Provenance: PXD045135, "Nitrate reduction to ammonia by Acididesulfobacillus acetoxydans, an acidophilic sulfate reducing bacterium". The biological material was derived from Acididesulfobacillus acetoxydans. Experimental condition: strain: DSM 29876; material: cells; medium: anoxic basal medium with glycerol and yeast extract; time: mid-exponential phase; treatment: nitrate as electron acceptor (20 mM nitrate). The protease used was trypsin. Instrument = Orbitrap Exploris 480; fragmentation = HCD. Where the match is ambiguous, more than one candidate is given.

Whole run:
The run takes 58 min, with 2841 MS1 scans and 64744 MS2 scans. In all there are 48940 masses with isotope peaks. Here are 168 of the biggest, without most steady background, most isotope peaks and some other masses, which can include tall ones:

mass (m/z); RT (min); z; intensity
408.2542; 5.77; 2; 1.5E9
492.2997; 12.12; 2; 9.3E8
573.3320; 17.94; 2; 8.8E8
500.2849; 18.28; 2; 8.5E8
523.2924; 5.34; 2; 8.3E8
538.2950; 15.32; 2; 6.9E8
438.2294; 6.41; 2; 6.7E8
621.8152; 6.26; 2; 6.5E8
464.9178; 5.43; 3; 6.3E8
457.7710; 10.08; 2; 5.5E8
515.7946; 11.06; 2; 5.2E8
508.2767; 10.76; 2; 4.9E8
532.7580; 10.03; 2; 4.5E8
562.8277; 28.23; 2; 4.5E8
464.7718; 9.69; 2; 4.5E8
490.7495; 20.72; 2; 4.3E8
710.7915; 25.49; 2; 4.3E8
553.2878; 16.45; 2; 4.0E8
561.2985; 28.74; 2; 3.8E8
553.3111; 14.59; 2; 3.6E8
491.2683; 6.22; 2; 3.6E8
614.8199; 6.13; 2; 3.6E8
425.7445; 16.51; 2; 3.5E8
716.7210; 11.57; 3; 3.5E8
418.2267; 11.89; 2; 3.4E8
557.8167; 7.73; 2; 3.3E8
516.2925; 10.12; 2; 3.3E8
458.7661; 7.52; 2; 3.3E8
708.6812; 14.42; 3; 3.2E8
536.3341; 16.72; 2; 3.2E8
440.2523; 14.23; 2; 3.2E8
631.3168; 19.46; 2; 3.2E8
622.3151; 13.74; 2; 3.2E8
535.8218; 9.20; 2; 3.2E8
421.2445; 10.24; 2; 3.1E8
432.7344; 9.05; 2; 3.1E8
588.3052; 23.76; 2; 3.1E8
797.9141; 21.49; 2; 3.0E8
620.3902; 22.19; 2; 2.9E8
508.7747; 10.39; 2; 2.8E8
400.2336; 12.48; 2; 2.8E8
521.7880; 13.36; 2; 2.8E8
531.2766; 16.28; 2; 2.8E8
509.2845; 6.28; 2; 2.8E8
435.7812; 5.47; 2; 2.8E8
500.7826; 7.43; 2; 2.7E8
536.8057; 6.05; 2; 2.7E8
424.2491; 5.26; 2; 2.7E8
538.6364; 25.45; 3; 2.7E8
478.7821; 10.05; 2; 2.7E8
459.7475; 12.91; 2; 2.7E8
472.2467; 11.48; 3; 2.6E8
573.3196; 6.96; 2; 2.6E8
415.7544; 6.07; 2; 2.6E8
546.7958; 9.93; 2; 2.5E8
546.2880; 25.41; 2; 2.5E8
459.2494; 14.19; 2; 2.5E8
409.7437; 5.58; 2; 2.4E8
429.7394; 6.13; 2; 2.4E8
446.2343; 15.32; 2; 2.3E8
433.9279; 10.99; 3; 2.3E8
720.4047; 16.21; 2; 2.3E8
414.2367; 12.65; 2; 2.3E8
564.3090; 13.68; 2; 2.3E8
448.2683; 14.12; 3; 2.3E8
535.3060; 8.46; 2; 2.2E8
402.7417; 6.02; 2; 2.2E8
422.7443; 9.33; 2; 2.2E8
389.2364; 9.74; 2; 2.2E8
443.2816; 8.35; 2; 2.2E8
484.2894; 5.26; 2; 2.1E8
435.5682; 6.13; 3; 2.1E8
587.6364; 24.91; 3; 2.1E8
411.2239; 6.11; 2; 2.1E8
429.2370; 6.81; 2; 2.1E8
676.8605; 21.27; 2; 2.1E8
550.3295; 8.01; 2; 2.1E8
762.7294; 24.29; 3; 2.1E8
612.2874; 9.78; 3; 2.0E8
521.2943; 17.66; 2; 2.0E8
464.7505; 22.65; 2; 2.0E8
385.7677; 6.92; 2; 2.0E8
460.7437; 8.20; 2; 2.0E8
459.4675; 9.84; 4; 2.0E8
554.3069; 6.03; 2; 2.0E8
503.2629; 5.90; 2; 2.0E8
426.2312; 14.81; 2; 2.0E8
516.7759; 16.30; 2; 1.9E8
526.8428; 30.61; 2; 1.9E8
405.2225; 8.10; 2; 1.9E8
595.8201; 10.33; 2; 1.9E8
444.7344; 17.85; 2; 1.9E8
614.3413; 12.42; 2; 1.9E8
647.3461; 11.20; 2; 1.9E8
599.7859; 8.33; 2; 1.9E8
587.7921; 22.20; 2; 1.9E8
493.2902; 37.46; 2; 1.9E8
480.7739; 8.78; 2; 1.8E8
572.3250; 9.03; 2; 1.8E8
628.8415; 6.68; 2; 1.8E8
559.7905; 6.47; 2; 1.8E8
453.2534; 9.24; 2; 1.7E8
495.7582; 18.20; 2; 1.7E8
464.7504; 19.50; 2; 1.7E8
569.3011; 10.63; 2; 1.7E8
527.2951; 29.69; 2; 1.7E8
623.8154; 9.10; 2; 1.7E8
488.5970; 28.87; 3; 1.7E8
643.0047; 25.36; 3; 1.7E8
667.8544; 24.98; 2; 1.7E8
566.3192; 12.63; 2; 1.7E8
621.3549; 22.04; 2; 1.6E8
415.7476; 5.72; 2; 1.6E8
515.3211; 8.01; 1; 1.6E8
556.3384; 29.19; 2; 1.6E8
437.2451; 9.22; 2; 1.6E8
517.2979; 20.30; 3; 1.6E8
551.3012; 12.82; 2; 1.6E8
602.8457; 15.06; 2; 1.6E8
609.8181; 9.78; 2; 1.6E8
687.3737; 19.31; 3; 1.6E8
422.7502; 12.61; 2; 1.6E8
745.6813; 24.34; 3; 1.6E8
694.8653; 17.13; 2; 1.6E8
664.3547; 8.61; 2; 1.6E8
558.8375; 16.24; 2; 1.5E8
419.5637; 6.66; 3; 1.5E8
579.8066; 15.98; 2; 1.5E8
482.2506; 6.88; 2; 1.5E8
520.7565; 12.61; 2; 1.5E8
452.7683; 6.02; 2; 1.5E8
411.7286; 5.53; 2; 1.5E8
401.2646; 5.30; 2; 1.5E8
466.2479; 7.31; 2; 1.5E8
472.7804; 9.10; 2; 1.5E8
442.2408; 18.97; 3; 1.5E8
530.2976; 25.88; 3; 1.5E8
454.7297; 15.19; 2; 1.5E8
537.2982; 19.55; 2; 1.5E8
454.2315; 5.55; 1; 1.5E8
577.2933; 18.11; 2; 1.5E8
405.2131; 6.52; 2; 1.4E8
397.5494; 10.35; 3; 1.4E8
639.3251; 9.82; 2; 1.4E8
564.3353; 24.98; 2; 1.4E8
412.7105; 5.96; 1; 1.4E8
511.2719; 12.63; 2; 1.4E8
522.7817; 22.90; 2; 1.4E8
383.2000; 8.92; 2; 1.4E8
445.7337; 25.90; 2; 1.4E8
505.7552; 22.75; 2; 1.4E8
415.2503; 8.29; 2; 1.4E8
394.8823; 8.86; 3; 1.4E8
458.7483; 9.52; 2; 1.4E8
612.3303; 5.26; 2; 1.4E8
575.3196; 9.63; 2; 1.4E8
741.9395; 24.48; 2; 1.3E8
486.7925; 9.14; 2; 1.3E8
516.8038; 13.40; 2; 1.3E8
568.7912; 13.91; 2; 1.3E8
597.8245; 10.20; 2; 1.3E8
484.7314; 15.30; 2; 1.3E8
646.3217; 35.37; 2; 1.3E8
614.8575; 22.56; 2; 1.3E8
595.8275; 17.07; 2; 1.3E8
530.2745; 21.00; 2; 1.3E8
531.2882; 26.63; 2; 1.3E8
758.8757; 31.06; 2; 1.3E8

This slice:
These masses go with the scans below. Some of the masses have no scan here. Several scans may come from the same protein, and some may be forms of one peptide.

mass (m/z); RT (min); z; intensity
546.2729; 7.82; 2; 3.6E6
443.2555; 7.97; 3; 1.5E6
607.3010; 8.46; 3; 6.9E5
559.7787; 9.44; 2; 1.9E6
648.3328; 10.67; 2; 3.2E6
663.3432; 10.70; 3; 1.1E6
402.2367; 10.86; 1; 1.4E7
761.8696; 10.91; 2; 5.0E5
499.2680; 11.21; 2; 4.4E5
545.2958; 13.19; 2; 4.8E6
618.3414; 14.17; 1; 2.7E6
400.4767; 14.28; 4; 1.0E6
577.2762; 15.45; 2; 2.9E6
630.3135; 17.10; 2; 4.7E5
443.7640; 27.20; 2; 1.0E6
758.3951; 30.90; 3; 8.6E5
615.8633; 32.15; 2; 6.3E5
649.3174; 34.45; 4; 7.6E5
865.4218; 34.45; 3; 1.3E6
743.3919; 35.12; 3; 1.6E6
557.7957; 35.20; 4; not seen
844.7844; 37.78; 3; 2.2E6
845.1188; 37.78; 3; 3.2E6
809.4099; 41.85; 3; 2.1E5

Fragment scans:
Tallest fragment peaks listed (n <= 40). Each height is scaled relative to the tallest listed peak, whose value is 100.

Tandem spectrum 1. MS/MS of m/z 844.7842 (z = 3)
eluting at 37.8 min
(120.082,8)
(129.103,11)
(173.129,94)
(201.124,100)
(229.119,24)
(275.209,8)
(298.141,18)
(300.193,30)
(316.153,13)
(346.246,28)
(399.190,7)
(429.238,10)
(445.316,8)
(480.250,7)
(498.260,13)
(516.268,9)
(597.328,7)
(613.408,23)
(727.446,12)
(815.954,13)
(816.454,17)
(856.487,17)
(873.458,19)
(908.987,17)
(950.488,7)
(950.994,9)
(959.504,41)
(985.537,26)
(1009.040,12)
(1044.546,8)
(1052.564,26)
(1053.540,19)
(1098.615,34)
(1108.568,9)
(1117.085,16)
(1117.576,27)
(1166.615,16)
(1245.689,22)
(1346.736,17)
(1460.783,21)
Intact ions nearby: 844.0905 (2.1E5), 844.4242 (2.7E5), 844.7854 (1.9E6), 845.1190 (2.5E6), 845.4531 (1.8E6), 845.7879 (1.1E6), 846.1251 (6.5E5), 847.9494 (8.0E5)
Interpretation: SIVESVTADGLNTFLEENPAVAKK (confidence 0.99)
Peak labels: 120.082 = imm. F, 129.103 = y1-H2O, 173.129 = a2, 201.124 = b2, 229.119 = int VE, 275.209 = y2, 298.141 = int VES-H2O, 300.193 = b3, 316.153 = int VES, 346.246 = y3, 429.238 = b4, 445.316 = y4, 498.260 = b5-H2O, 516.268 = b5, 597.328 = b6-H2O, 613.408 = y6, 727.446 = y7, 815.954 = y15 2+, 816.454 = y15 2+ M+1, 856.487 = y8, 873.458 = y16 2+, 908.987 = y17 2+, 950.488 = y18-H2O 2+, 950.994 = y18-NH3 2+, 959.504 = y18 2+, 985.537 = y9, 1009.040 = y19 2+, 1052.564 = y20 2+, 1098.615 = y10, 1108.568 = y21-NH3 2+, 1117.085 = y21 2+, 1166.615 = y22 2+, 1245.689 = y11, 1346.736 = y12, 1460.783 = y13

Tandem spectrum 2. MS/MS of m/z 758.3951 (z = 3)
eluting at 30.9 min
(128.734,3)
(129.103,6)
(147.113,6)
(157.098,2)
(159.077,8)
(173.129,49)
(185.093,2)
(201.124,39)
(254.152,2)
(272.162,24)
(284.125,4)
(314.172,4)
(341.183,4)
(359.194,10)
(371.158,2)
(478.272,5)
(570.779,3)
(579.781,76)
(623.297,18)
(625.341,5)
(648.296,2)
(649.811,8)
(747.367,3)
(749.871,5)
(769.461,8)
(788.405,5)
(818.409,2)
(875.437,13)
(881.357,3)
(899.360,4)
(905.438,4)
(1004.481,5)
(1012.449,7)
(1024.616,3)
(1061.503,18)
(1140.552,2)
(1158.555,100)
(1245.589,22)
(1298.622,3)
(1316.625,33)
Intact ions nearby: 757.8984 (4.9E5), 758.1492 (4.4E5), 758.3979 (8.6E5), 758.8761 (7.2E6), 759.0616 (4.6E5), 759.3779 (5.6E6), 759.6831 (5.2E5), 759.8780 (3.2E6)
Interpretation: AQKEEAGQALSAALSAVSAGEER (confidence 0.60)
Peak labels: 648.296 = y6, 747.367 = y7, 818.409 = y8, 905.438 = y9
Likely co-fragmented peptide: SIASPGESYFSMIK (2+), giving 147.113 = y1, 201.124 = b2, 272.162 = b3, 359.194 = b4, 478.272 = y4, 625.341 = y5, 788.405 = y6, 875.437 = y7, 1004.481 = y8, 1061.503 = y9, 1158.555 = y10, 1245.589 = y11, 1316.625 = y12

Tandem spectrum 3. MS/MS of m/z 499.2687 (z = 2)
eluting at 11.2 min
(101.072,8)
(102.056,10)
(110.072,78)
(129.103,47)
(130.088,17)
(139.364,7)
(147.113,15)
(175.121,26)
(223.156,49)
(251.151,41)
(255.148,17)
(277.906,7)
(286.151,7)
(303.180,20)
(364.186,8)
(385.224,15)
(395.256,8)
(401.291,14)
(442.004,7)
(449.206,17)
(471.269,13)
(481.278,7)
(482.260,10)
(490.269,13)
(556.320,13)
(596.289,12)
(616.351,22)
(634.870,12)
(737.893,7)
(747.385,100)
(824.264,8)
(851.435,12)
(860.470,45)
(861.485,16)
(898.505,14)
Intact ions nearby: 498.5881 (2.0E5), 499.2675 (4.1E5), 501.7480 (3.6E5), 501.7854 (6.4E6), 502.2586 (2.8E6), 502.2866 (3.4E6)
Interpretation: HLMALEQR (confidence 0.99)
Peak labels: 101.072 = imm. Q, 102.056 = imm. E, 110.072 = imm. H, 175.121 = y1, 223.156 = a2, 251.151 = b2, 286.151 = y2-NH3, 303.180 = y2, 364.186 = b3-H2O, 490.269 = prec-H2O 2+, 616.351 = y5, 747.385 = y6, 860.470 = y7

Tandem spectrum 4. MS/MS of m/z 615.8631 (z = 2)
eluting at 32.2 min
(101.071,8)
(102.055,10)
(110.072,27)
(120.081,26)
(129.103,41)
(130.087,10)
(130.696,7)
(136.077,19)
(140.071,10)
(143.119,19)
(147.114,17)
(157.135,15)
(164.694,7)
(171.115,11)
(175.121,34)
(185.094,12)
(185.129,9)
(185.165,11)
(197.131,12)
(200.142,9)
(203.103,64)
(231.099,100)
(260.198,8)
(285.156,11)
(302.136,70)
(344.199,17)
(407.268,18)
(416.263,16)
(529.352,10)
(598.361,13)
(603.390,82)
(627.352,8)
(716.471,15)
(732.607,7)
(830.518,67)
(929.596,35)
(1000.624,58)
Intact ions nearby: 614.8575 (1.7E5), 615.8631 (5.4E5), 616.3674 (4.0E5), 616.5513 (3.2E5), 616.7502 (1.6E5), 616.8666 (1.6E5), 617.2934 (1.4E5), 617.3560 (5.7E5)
Interpretation: TEAVNLPVFLK (confidence 0.99)
Peak labels: 102.055 = imm. E, 120.081 = imm. F, 129.103 = y1-H2O, 130.087 = y1-NH3, 143.119 = int AV-CO, 147.114 = y1, 171.115 = int AV, 197.131 = int PV, 203.103 = a2, 231.099 = b2, 260.198 = y2, 285.156 = int AVN, 302.136 = b3, 344.199 = int PVF, 407.268 = y3, 603.390 = y5, 716.471 = y6, 830.518 = y7, 929.596 = y8, 1000.624 = y9

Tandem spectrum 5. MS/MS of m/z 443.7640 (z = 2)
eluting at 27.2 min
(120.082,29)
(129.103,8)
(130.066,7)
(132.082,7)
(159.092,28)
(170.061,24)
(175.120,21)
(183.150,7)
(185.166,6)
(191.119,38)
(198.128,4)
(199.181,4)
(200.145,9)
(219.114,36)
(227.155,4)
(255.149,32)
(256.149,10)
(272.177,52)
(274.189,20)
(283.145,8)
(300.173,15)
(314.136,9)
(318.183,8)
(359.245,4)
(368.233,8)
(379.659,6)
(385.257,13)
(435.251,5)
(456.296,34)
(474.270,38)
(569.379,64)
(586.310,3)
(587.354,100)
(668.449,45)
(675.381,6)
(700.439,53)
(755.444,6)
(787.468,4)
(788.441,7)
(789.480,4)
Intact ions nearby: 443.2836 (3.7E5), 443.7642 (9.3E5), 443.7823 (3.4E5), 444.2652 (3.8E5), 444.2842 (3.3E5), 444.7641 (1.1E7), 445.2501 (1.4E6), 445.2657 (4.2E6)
Interpretation: WLIAEVR (confidence 0.99)
Peak labels: 159.092 = imm. W, 175.120 = y1, 272.177 = a2, 274.189 = y2, 300.173 = b2, 435.251 = prec-NH3 2+, 474.270 = y4, 587.354 = y5, 700.439 = y6
Likely co-fragmented peptide: AFVLAPLR (2+), giving 219.114 = b2, 318.183 = b3, 385.257 = y3, 456.296 = y4, 569.379 = y5, 668.449 = y6

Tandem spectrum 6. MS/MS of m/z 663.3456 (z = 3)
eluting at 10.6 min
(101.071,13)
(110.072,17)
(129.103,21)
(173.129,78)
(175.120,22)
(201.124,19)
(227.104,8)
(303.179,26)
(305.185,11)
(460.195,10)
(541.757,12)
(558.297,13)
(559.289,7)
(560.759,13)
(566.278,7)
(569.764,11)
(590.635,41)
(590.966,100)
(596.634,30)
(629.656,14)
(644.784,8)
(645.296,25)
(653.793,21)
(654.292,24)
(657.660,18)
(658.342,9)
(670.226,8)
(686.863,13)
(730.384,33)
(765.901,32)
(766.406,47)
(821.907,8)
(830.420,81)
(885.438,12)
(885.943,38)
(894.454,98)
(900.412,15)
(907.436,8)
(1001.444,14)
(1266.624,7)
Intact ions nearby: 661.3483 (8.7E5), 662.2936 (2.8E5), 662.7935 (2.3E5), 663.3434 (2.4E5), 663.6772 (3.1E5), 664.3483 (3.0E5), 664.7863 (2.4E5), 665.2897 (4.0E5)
Interpretation: TVQEASKEGAVREEALDR (confidence 0.90)
Peak labels: 101.071 = imm. Q, 173.129 = a2, 175.120 = y1, 201.124 = b2, 558.297 = y10 2+, 596.634 = y16 3+, 629.656 = y17 3+, 657.660 = prec-NH3 3+, 686.863 = y12 2+, 730.384 = y13 2+, 765.901 = y14 2+, 766.406 = y14 2+ M+1, 821.907 = y15-NH3 2+, 830.420 = y15 2+, 885.438 = y16-H2O 2+, 885.943 = y16-NH3 2+, 894.454 = y16 2+

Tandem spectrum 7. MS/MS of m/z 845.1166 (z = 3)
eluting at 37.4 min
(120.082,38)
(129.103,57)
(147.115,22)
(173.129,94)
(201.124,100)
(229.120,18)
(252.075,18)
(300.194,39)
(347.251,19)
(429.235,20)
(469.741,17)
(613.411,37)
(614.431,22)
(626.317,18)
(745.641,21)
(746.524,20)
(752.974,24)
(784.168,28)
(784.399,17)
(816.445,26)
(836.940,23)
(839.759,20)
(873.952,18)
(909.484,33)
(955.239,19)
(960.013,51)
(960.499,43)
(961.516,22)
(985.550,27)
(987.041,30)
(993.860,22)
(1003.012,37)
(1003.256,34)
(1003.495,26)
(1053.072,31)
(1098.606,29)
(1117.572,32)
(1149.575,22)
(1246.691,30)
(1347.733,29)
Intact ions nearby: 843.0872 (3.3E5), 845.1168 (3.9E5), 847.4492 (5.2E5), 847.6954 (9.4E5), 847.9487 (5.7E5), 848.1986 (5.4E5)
Interpretation: SIVESVTADGLNTFLEEN[Deamidated]PAVAKK (confidence 0.45); alternatively SIVESVTADGLN[Deamidated]TFLEENPAVAKK (confidence 0.10)
Peak labels, assuming the first: 120.082 = imm. F, 129.103 = y1-H2O, 147.115 = y1, 173.129 = a2, 201.124 = b2, 229.120 = int VE, 300.194 = b3, 429.235 = b4, 613.411 = y6, 816.445 = y15 2+, 873.952 = y16 2+, 909.484 = y17 2+, 960.013 = y18 2+, 1053.072 = y20 2+, 1117.572 = y21 2+, 1246.691 = y11, 1347.733 = y12

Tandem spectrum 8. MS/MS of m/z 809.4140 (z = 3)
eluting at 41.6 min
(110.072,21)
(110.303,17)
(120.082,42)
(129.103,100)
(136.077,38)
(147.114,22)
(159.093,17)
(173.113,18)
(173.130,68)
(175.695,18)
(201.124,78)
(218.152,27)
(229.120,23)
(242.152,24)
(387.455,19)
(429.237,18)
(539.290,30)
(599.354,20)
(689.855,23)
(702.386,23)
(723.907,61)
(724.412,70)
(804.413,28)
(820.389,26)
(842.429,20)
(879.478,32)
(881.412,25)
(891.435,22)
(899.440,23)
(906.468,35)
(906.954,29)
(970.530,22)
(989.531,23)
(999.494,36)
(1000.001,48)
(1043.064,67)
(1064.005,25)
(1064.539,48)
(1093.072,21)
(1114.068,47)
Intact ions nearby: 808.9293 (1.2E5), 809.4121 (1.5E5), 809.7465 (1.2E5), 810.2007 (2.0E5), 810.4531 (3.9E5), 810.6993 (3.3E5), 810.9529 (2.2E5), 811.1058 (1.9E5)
Interpretation: SIVESVTADGLNTFLEENPAVAK plus a sodium ion in place of a proton (+21.982 Da), site not determined (confidence 0.40)
Peak labels: 120.082 = imm. F, 129.103 = y1-H2O, 147.114 = y1, 173.130 = a2, 201.124 = b2, 218.152 = y2, 242.152 = int AVA, 429.237 = b4, 599.354 = y6, 820.389 = y15 2+, 970.530 = y9, 999.494 = y19 2+, 1000.001 = y19 2+ M+1, 1064.005 = y20 2+

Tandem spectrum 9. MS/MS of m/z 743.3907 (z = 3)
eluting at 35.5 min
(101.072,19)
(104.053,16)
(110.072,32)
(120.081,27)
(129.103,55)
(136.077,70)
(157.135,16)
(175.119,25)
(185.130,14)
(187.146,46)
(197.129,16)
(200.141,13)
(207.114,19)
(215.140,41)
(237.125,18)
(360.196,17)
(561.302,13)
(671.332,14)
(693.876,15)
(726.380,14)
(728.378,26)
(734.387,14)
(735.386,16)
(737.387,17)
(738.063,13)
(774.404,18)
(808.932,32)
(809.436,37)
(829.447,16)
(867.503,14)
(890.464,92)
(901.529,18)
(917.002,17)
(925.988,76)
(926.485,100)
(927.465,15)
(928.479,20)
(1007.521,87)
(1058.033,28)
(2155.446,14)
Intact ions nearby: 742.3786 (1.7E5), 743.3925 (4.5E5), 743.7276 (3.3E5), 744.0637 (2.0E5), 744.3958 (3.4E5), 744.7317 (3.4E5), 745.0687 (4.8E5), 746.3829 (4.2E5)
Interpretation: ITYAYDDDELKKVLETVGR (confidence 0.90)
Peak labels: 136.077 = imm. Y, 175.119 = y1, 187.146 = a2, 197.129 = b2-H2O, 215.140 = b2, 360.196 = b3-H2O, 561.302 = y5, 737.387 = prec-H2O 3+, 808.932 = y14 2+, 809.436 = y14 2+ M+1, 890.464 = y15 2+, 925.988 = y16 2+, 926.485 = y16 2+ M+1, 1007.521 = y17 2+, 1058.033 = y18 2+

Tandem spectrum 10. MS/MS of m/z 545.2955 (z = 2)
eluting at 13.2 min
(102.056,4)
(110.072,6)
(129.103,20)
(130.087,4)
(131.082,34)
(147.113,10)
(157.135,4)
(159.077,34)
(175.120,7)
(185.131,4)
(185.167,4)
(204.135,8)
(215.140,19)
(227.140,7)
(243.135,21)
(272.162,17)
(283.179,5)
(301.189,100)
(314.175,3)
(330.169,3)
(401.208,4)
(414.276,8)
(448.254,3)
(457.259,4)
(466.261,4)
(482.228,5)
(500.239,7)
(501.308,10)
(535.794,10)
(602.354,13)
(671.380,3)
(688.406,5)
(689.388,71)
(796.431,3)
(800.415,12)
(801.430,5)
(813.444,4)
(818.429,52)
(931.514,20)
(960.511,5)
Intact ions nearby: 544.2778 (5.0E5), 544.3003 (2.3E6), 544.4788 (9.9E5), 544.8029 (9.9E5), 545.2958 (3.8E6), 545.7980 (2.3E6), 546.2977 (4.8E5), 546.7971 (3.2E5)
Interpretation: SALESTSLPGK (confidence 0.99)
Peak labels: 102.056 = imm. E, 129.103 = y1-H2O, 130.087 = y1-NH3, 131.082 = a2, 147.113 = y1, 157.135 = int AL-CO, 159.077 = b2, 185.131 = int AL, 204.135 = y2, 215.140 = int LE-CO, 243.135 = int LE, 272.162 = b3, 283.179 = y3-H2O, 301.189 = y3, 314.175 = int ALE, 330.169 = int LES, 401.208 = b4, 414.276 = y4, 457.259 = y9-H2O 2+, 466.261 = y9 2+, 501.308 = y5, 602.354 = y6, 671.380 = y7-H2O, 689.388 = y7, 800.415 = y8-H2O, 818.429 = y8, 931.514 = y9

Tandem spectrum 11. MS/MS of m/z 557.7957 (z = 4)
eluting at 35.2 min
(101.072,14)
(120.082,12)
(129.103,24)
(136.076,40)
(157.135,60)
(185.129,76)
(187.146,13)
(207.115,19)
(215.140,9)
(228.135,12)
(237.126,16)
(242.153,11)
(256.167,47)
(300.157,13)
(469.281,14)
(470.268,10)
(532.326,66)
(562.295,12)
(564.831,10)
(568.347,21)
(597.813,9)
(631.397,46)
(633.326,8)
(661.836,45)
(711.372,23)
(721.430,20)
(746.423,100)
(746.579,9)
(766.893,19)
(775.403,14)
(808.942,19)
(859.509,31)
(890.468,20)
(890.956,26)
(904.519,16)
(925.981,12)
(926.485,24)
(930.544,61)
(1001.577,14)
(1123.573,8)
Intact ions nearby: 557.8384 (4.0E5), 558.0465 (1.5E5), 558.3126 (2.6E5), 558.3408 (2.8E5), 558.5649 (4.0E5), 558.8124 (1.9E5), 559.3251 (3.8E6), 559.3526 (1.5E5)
Same neutral mass as scan 9, at another charge and at about the same time. The peaks in common include that scan's b2, y14 2+, y15 2+ and y16 2+.
Interpretation: ITYAYDDDELKKVLETVGR (confidence 0.90)
Peak labels: 136.076 = imm. Y, 187.146 = a2, 215.140 = b2, 633.326 = b16 3+, 808.942 = y14 2+, 890.468 = y15 2+, 925.981 = y16 2+, 926.485 = y16 2+ M+1
Likely co-fragmented peptide: LAAIDVPFLR (2+), giving 185.129 = b2, 256.167 = b3, 532.326 = y4, 631.397 = y5, 746.423 = y6, 859.509 = y7, 930.544 = y8

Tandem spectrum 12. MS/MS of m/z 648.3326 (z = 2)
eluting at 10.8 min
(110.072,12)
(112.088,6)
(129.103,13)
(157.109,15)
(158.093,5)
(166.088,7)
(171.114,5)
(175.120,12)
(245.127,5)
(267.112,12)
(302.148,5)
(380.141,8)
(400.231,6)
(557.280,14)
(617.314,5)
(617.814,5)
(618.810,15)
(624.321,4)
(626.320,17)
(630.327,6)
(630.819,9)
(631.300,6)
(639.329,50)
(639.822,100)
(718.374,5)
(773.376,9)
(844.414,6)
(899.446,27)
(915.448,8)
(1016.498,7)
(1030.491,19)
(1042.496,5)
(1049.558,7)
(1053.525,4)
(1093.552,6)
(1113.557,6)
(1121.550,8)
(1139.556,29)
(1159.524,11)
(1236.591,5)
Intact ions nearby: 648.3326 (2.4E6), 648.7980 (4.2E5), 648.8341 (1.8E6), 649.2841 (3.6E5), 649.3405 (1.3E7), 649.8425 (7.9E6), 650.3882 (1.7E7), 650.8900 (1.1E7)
Interpretation: RPGMYIGTTGSR (confidence 0.90)
Peak labels: 112.088 = imm. R-NH3, 157.109 = y1-H2O, 158.093 = y1-NH3, 171.114 = int IG, 175.120 = y1, 245.127 = y2-NH3, 302.148 = y3-NH3, 639.329 = prec-H2O 2+, 639.822 = prec-NH3 2+, 718.374 = b6, 1016.498 = b10-H2O, 1042.496 = y10, 1093.552 = a11, 1121.550 = b11, 1139.556 = y11

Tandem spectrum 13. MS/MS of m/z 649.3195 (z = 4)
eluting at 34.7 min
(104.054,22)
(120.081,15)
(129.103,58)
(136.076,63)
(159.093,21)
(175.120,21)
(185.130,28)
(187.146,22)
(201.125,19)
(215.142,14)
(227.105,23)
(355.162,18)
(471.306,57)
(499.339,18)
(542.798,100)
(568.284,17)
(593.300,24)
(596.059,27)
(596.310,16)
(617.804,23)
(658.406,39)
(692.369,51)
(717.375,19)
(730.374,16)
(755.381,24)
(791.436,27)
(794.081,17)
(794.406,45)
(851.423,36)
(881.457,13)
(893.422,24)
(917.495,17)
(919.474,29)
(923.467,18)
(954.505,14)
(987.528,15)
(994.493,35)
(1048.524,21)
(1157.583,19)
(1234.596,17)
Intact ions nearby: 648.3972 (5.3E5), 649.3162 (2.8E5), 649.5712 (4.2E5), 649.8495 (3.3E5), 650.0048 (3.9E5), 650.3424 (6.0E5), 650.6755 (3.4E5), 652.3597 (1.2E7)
Interpretation: YKGLGEMNPEQLWETTMDPAKR (confidence 0.90)
Peak labels: 104.054 = imm. M, 136.076 = imm. Y, 159.093 = imm. W, 175.120 = y1, 355.162 = int PEQ, 471.306 = y4, 617.804 = y10 2+, 717.375 = y6, 851.423 = y14 2+, 893.422 = b8, 919.474 = y8, 1048.524 = y9, 1234.596 = y10
Likely co-fragmented peptide: LIHEFDPAAYVVTMDVK (3+), giving 593.300 = y5, 692.369 = y6, 755.381 = b6, 791.436 = y7, 923.467 = b8, 954.505 = y8

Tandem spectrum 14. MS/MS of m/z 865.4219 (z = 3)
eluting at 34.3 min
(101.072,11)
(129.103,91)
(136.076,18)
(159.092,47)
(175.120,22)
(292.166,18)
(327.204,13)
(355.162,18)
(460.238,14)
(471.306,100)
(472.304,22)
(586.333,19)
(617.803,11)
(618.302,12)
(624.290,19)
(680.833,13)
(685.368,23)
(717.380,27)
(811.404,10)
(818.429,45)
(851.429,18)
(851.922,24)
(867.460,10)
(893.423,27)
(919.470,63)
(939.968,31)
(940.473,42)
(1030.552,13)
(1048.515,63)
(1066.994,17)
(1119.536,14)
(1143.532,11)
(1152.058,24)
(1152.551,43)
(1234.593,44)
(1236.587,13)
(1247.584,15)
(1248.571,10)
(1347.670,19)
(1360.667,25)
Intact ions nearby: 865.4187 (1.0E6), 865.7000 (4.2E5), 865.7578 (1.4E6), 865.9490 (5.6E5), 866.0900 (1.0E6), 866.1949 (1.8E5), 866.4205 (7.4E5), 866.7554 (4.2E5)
Same neutral mass as scan 13, at another charge and at about the same time. The peaks in common include scan 13's y1, y4, y6, y8, y9, y10, y10 2+ and y14 2+.
Interpretation: YKGLGEMNPEQLWETTMDPAKR (confidence 0.98)
Peak labels: 101.072 = imm. Q, 136.076 = imm. Y, 159.092 = imm. W, 175.120 = y1, 292.166 = b2, 355.162 = int PEQ, 460.238 = y8 2+, 471.306 = y4, 586.333 = y5, 617.803 = y10 2+, 618.302 = y10 2+ M+1, 624.290 = b11 2+, 680.833 = b12 2+, 717.380 = y6, 818.429 = y7, 851.429 = y14 2+, 893.423 = b8, 919.470 = y8, 1048.515 = y9, 1066.994 = y18 2+, 1119.536 = b10, 1143.532 = y20-NH3 2+, 1152.058 = y20 2+, 1152.551 = y20 2+ M+1, 1234.593 = y10, 1247.584 = b11, 1347.670 = y11, 1360.667 = b12

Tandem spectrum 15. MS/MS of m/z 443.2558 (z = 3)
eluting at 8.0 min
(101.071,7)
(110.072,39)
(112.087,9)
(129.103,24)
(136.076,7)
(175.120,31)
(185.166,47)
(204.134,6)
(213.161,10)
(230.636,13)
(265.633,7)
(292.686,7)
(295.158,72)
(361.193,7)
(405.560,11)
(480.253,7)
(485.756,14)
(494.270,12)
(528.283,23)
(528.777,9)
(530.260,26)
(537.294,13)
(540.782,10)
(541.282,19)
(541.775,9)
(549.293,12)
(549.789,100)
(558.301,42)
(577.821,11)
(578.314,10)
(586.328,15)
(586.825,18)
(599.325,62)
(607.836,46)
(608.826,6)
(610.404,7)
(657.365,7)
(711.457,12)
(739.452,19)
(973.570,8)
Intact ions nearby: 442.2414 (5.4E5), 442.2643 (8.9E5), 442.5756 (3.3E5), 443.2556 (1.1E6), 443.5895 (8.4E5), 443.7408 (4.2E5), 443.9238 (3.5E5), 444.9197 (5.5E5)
Interpretation: LVQLREERER (confidence 0.99)
Peak labels: 101.071 = imm. Q, 112.087 = imm. R-NH3, 175.120 = y1, 185.166 = a2, 213.161 = b2, 230.636 = y3 2+, 295.158 = y4 2+, 405.560 = y9 3+, 485.756 = y7-NH3 2+, 494.270 = y7 2+, 528.283 = int LREE, 549.293 = y8-H2O 2+, 549.789 = y8-NH3 2+, 558.301 = y8 2+, 599.325 = y9-NH3 2+, 607.836 = y9 2+, 610.404 = b5, 711.457 = a6, 739.452 = b6

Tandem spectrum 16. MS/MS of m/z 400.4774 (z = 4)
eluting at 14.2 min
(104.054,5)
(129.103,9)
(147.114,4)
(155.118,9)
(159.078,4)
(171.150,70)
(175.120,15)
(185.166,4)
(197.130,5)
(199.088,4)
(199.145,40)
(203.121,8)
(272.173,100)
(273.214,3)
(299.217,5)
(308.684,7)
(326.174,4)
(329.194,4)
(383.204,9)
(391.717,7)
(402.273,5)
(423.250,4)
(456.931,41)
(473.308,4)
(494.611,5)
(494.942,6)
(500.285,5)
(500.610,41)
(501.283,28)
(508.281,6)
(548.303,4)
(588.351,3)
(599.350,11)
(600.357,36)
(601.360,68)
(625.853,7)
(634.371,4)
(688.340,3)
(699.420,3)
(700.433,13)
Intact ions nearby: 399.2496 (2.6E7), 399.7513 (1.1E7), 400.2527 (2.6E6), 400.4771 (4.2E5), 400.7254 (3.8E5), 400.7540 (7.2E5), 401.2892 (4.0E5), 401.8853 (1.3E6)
Interpretation: VMTGLIRPDRGEVR (confidence 0.90)
Peak labels: 104.054 = imm. M, 175.120 = y1, 203.121 = a2, 308.684 = y5 2+, 423.250 = y11 3+, 456.931 = y12 3+, 500.610 = y13 3+, 625.853 = y11-NH3 2+, 634.371 = y11 2+

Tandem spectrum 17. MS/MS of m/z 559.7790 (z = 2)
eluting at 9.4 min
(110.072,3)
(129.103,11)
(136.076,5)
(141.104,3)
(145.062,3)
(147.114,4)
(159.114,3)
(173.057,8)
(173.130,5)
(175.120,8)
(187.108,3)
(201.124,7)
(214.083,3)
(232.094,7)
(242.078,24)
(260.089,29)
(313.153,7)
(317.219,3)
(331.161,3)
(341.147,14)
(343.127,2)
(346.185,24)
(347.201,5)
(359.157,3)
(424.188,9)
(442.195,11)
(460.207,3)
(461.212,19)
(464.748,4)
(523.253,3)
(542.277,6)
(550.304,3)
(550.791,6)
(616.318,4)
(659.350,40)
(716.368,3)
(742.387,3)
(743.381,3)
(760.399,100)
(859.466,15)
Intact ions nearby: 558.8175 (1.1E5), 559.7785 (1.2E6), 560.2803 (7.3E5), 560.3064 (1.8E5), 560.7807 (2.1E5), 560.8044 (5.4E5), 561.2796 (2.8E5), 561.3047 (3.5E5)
Interpretation: DGSVTVVDNGR (confidence 0.99)
Peak labels: 145.062 = a2, 159.114 = int SV-CO, 173.057 = b2, 173.130 = int VT-CO, 175.120 = y1, 187.108 = int SV, 201.124 = int VT, 232.094 = a3, 242.078 = b3-H2O, 260.089 = b3, 331.161 = a4, 341.147 = b4-H2O, 346.185 = y3, 359.157 = b4, 442.195 = b5-H2O, 460.207 = b5, 461.212 = y4, 464.748 = y9-H2O 2+, 659.350 = y6, 742.387 = y7-H2O, 760.399 = y7, 859.466 = y8

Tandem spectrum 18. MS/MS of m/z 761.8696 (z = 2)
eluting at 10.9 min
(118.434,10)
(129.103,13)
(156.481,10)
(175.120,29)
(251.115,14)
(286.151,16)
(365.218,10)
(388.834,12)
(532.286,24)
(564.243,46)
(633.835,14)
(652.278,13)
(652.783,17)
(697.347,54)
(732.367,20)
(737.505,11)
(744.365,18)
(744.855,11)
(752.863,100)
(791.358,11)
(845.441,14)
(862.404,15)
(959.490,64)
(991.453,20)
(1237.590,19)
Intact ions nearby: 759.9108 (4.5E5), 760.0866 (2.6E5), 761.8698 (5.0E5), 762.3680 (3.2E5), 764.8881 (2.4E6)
Interpretation: ERYDNLAEQTQR (confidence 0.99)
Peak labels: 175.120 = y1, 286.151 = b2, 532.286 = y4, 564.243 = b4, 697.347 = y11 2+, 732.367 = y6, 752.863 = prec-H2O 2+, 791.358 = b6, 845.441 = y7, 862.404 = b7, 959.490 = y8, 991.453 = b8, 1237.590 = y10

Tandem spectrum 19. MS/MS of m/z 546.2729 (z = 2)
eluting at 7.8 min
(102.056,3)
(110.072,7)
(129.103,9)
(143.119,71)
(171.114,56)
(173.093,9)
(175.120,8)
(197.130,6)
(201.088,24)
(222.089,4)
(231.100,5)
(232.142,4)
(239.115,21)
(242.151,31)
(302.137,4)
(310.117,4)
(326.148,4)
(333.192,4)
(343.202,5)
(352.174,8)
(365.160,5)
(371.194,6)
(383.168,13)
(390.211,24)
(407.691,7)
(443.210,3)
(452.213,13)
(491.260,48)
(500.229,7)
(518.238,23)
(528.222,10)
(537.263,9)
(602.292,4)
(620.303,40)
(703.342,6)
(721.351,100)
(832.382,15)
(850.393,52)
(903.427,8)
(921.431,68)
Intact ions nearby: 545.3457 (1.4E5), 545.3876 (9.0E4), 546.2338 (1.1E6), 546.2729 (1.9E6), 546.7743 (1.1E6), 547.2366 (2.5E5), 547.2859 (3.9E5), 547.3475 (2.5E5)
Interpretation: GLAETETGTGR (confidence 0.99)
Peak labels: 102.056 = imm. E, 143.119 = a2, 171.114 = b2, 173.093 = int AE-CO, 175.120 = y1, 201.088 = int AE, 231.100 = int ET, 232.142 = y2, 242.151 = b3, 302.137 = int AET, 333.192 = y3, 343.202 = a4, 352.174 = y7-H2O 2+, 371.194 = b4, 390.211 = y4, 452.213 = y9-H2O 2+, 491.260 = y5, 537.263 = prec-H2O 2+, 602.292 = y6-H2O, 620.303 = y6, 703.342 = y7-H2O, 721.351 = y7, 832.382 = y8-H2O, 850.393 = y8, 903.427 = y9-H2O, 921.431 = y9

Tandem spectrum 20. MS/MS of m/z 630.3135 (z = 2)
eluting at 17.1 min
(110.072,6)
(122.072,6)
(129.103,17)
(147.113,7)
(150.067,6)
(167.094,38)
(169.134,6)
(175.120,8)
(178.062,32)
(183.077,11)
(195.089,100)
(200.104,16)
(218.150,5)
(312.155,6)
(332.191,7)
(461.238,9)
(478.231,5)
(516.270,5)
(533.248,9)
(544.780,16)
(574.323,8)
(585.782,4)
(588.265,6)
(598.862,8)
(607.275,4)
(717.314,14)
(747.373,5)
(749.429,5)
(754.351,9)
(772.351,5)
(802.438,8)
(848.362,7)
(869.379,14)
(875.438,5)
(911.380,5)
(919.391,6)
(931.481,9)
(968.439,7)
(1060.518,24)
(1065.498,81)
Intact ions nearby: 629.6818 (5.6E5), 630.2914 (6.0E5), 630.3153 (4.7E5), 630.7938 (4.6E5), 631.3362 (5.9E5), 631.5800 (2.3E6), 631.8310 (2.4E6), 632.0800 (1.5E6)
Interpretation: AQEEDLLEAGGK (confidence 0.99)
Peak labels: 129.103 = y1-H2O, 147.113 = y1, 183.077 = b2-NH3, 200.104 = b2, 332.191 = y4, 461.238 = y5, 574.323 = y6, 585.782 = y11-H2O 2+, 802.438 = y8, 931.481 = y9, 1060.518 = y10

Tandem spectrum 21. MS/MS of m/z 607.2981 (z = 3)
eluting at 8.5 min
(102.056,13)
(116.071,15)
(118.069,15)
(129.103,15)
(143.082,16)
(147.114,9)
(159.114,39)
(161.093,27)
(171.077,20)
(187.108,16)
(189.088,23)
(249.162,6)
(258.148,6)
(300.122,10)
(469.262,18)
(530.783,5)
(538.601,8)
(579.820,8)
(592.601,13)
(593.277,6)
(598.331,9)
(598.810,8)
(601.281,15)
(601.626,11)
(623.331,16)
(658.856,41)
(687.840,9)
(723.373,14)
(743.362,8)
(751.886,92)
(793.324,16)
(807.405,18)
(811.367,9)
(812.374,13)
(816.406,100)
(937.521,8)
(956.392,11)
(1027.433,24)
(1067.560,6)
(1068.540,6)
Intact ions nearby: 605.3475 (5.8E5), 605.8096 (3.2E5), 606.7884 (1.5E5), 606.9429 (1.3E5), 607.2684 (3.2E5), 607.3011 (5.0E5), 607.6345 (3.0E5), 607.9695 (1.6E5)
Interpretation: STEGEASVREEAAAREK (confidence 0.90)
Peak labels: 102.056 = imm. E, 129.103 = y1-H2O, 143.082 = int AA, 147.114 = y1, 159.114 = int SV-CO, 161.093 = a2, 171.077 = b2-H2O, 187.108 = int SV, 189.088 = b2, 258.148 = y2-H2O, 300.122 = b3-H2O, 579.820 = y10 2+, 601.626 = prec-NH3 3+, 623.331 = y11 2+, 658.856 = y12 2+, 723.373 = y13 2+, 743.362 = y14-NH3 2+, 751.886 = y14 2+, 807.405 = y15-H2O 2+, 816.406 = y15 2+

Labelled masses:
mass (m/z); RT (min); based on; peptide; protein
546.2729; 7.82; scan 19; GLAETETGTGR; ABC transporter (A0A8S0W6Y9)
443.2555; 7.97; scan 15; LVQLREERER; smc
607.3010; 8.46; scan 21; STEGEASVREEAAAREK; Major facilitator super MFS 1 (A0A8S0WGS8)
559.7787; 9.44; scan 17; DGSVTVVDNGR; gyrB
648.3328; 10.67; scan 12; RPGMYIGTTGSR; gyrB
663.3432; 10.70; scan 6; TVQEASKEGAVREEALDR; smc
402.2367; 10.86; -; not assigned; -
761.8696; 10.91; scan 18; ERYDNLAEQTQR; smc
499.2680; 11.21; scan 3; HLMALEQR; smc
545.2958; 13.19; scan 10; SALESTSLPGK; gyrB
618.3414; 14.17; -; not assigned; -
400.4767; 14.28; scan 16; VMTGLIRPDRGEVR; ABC transporter (A0A8S0W6Y9)
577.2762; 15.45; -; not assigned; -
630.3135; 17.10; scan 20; AQEEDLLEAGGK; smc
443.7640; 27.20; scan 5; WLIAEVR; gyrB
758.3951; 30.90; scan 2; AQKEEAGQALSAALSAVSAGEER (uncertain); smc, if the peptide is right
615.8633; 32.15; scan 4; TEAVNLPVFLK; smc
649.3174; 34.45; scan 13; YKGLGEMNPEQLWETTMDPAKR; gyrB
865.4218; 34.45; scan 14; YKGLGEMNPEQLWETTMDPAKR; gyrB
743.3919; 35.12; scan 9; ITYAYDDDELKKVLETVGR; gyrB
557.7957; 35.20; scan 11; ITYAYDDDELKKVLETVGR; gyrB
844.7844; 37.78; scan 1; SIVESVTADGLNTFLEENPAVAKK; gyrB
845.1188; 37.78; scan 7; SIVESVTADGLNTFLEEN[Deamidated]PAVAKK (only a guess); gyrB, if the peptide is right
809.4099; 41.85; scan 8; SIVESVTADGLNTFLEENPAVAK and a sodium ion in place of a proton (+21.982 Da), position not fixed by the fragments (only a guess); gyrB, if the peptide is right

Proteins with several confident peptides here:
- Scans 1, 5, 9, 10, 11, 12, 13, 14 and 17: 7 peptides of DNA gyrase subunit B (gyrB, A0A8S0WL58). These scans cover residues 63-74, 106-116, 169-175, 388-411, 437-447, 583-601 and 609-630 of its 674 residues. Scans 7 and 8 may belong here too.
- Scans 3, 4, 6, 15, 18 and 20: 6 peptides of Chromosome partition protein Smc (smc, A0A8S0WHI2). These scans cover residues 2-12, 317-328, 360-377, 899-908, 926-933 and 1015-1026 of its 1197 residues. Scan 2 may belong here too.
- Scans 16 and 19: 2 peptides of ABC transporter (DEACI_0901, A0A8S0W6Y9). These scans cover residues 51-64 and 179-189 of its 247 residues.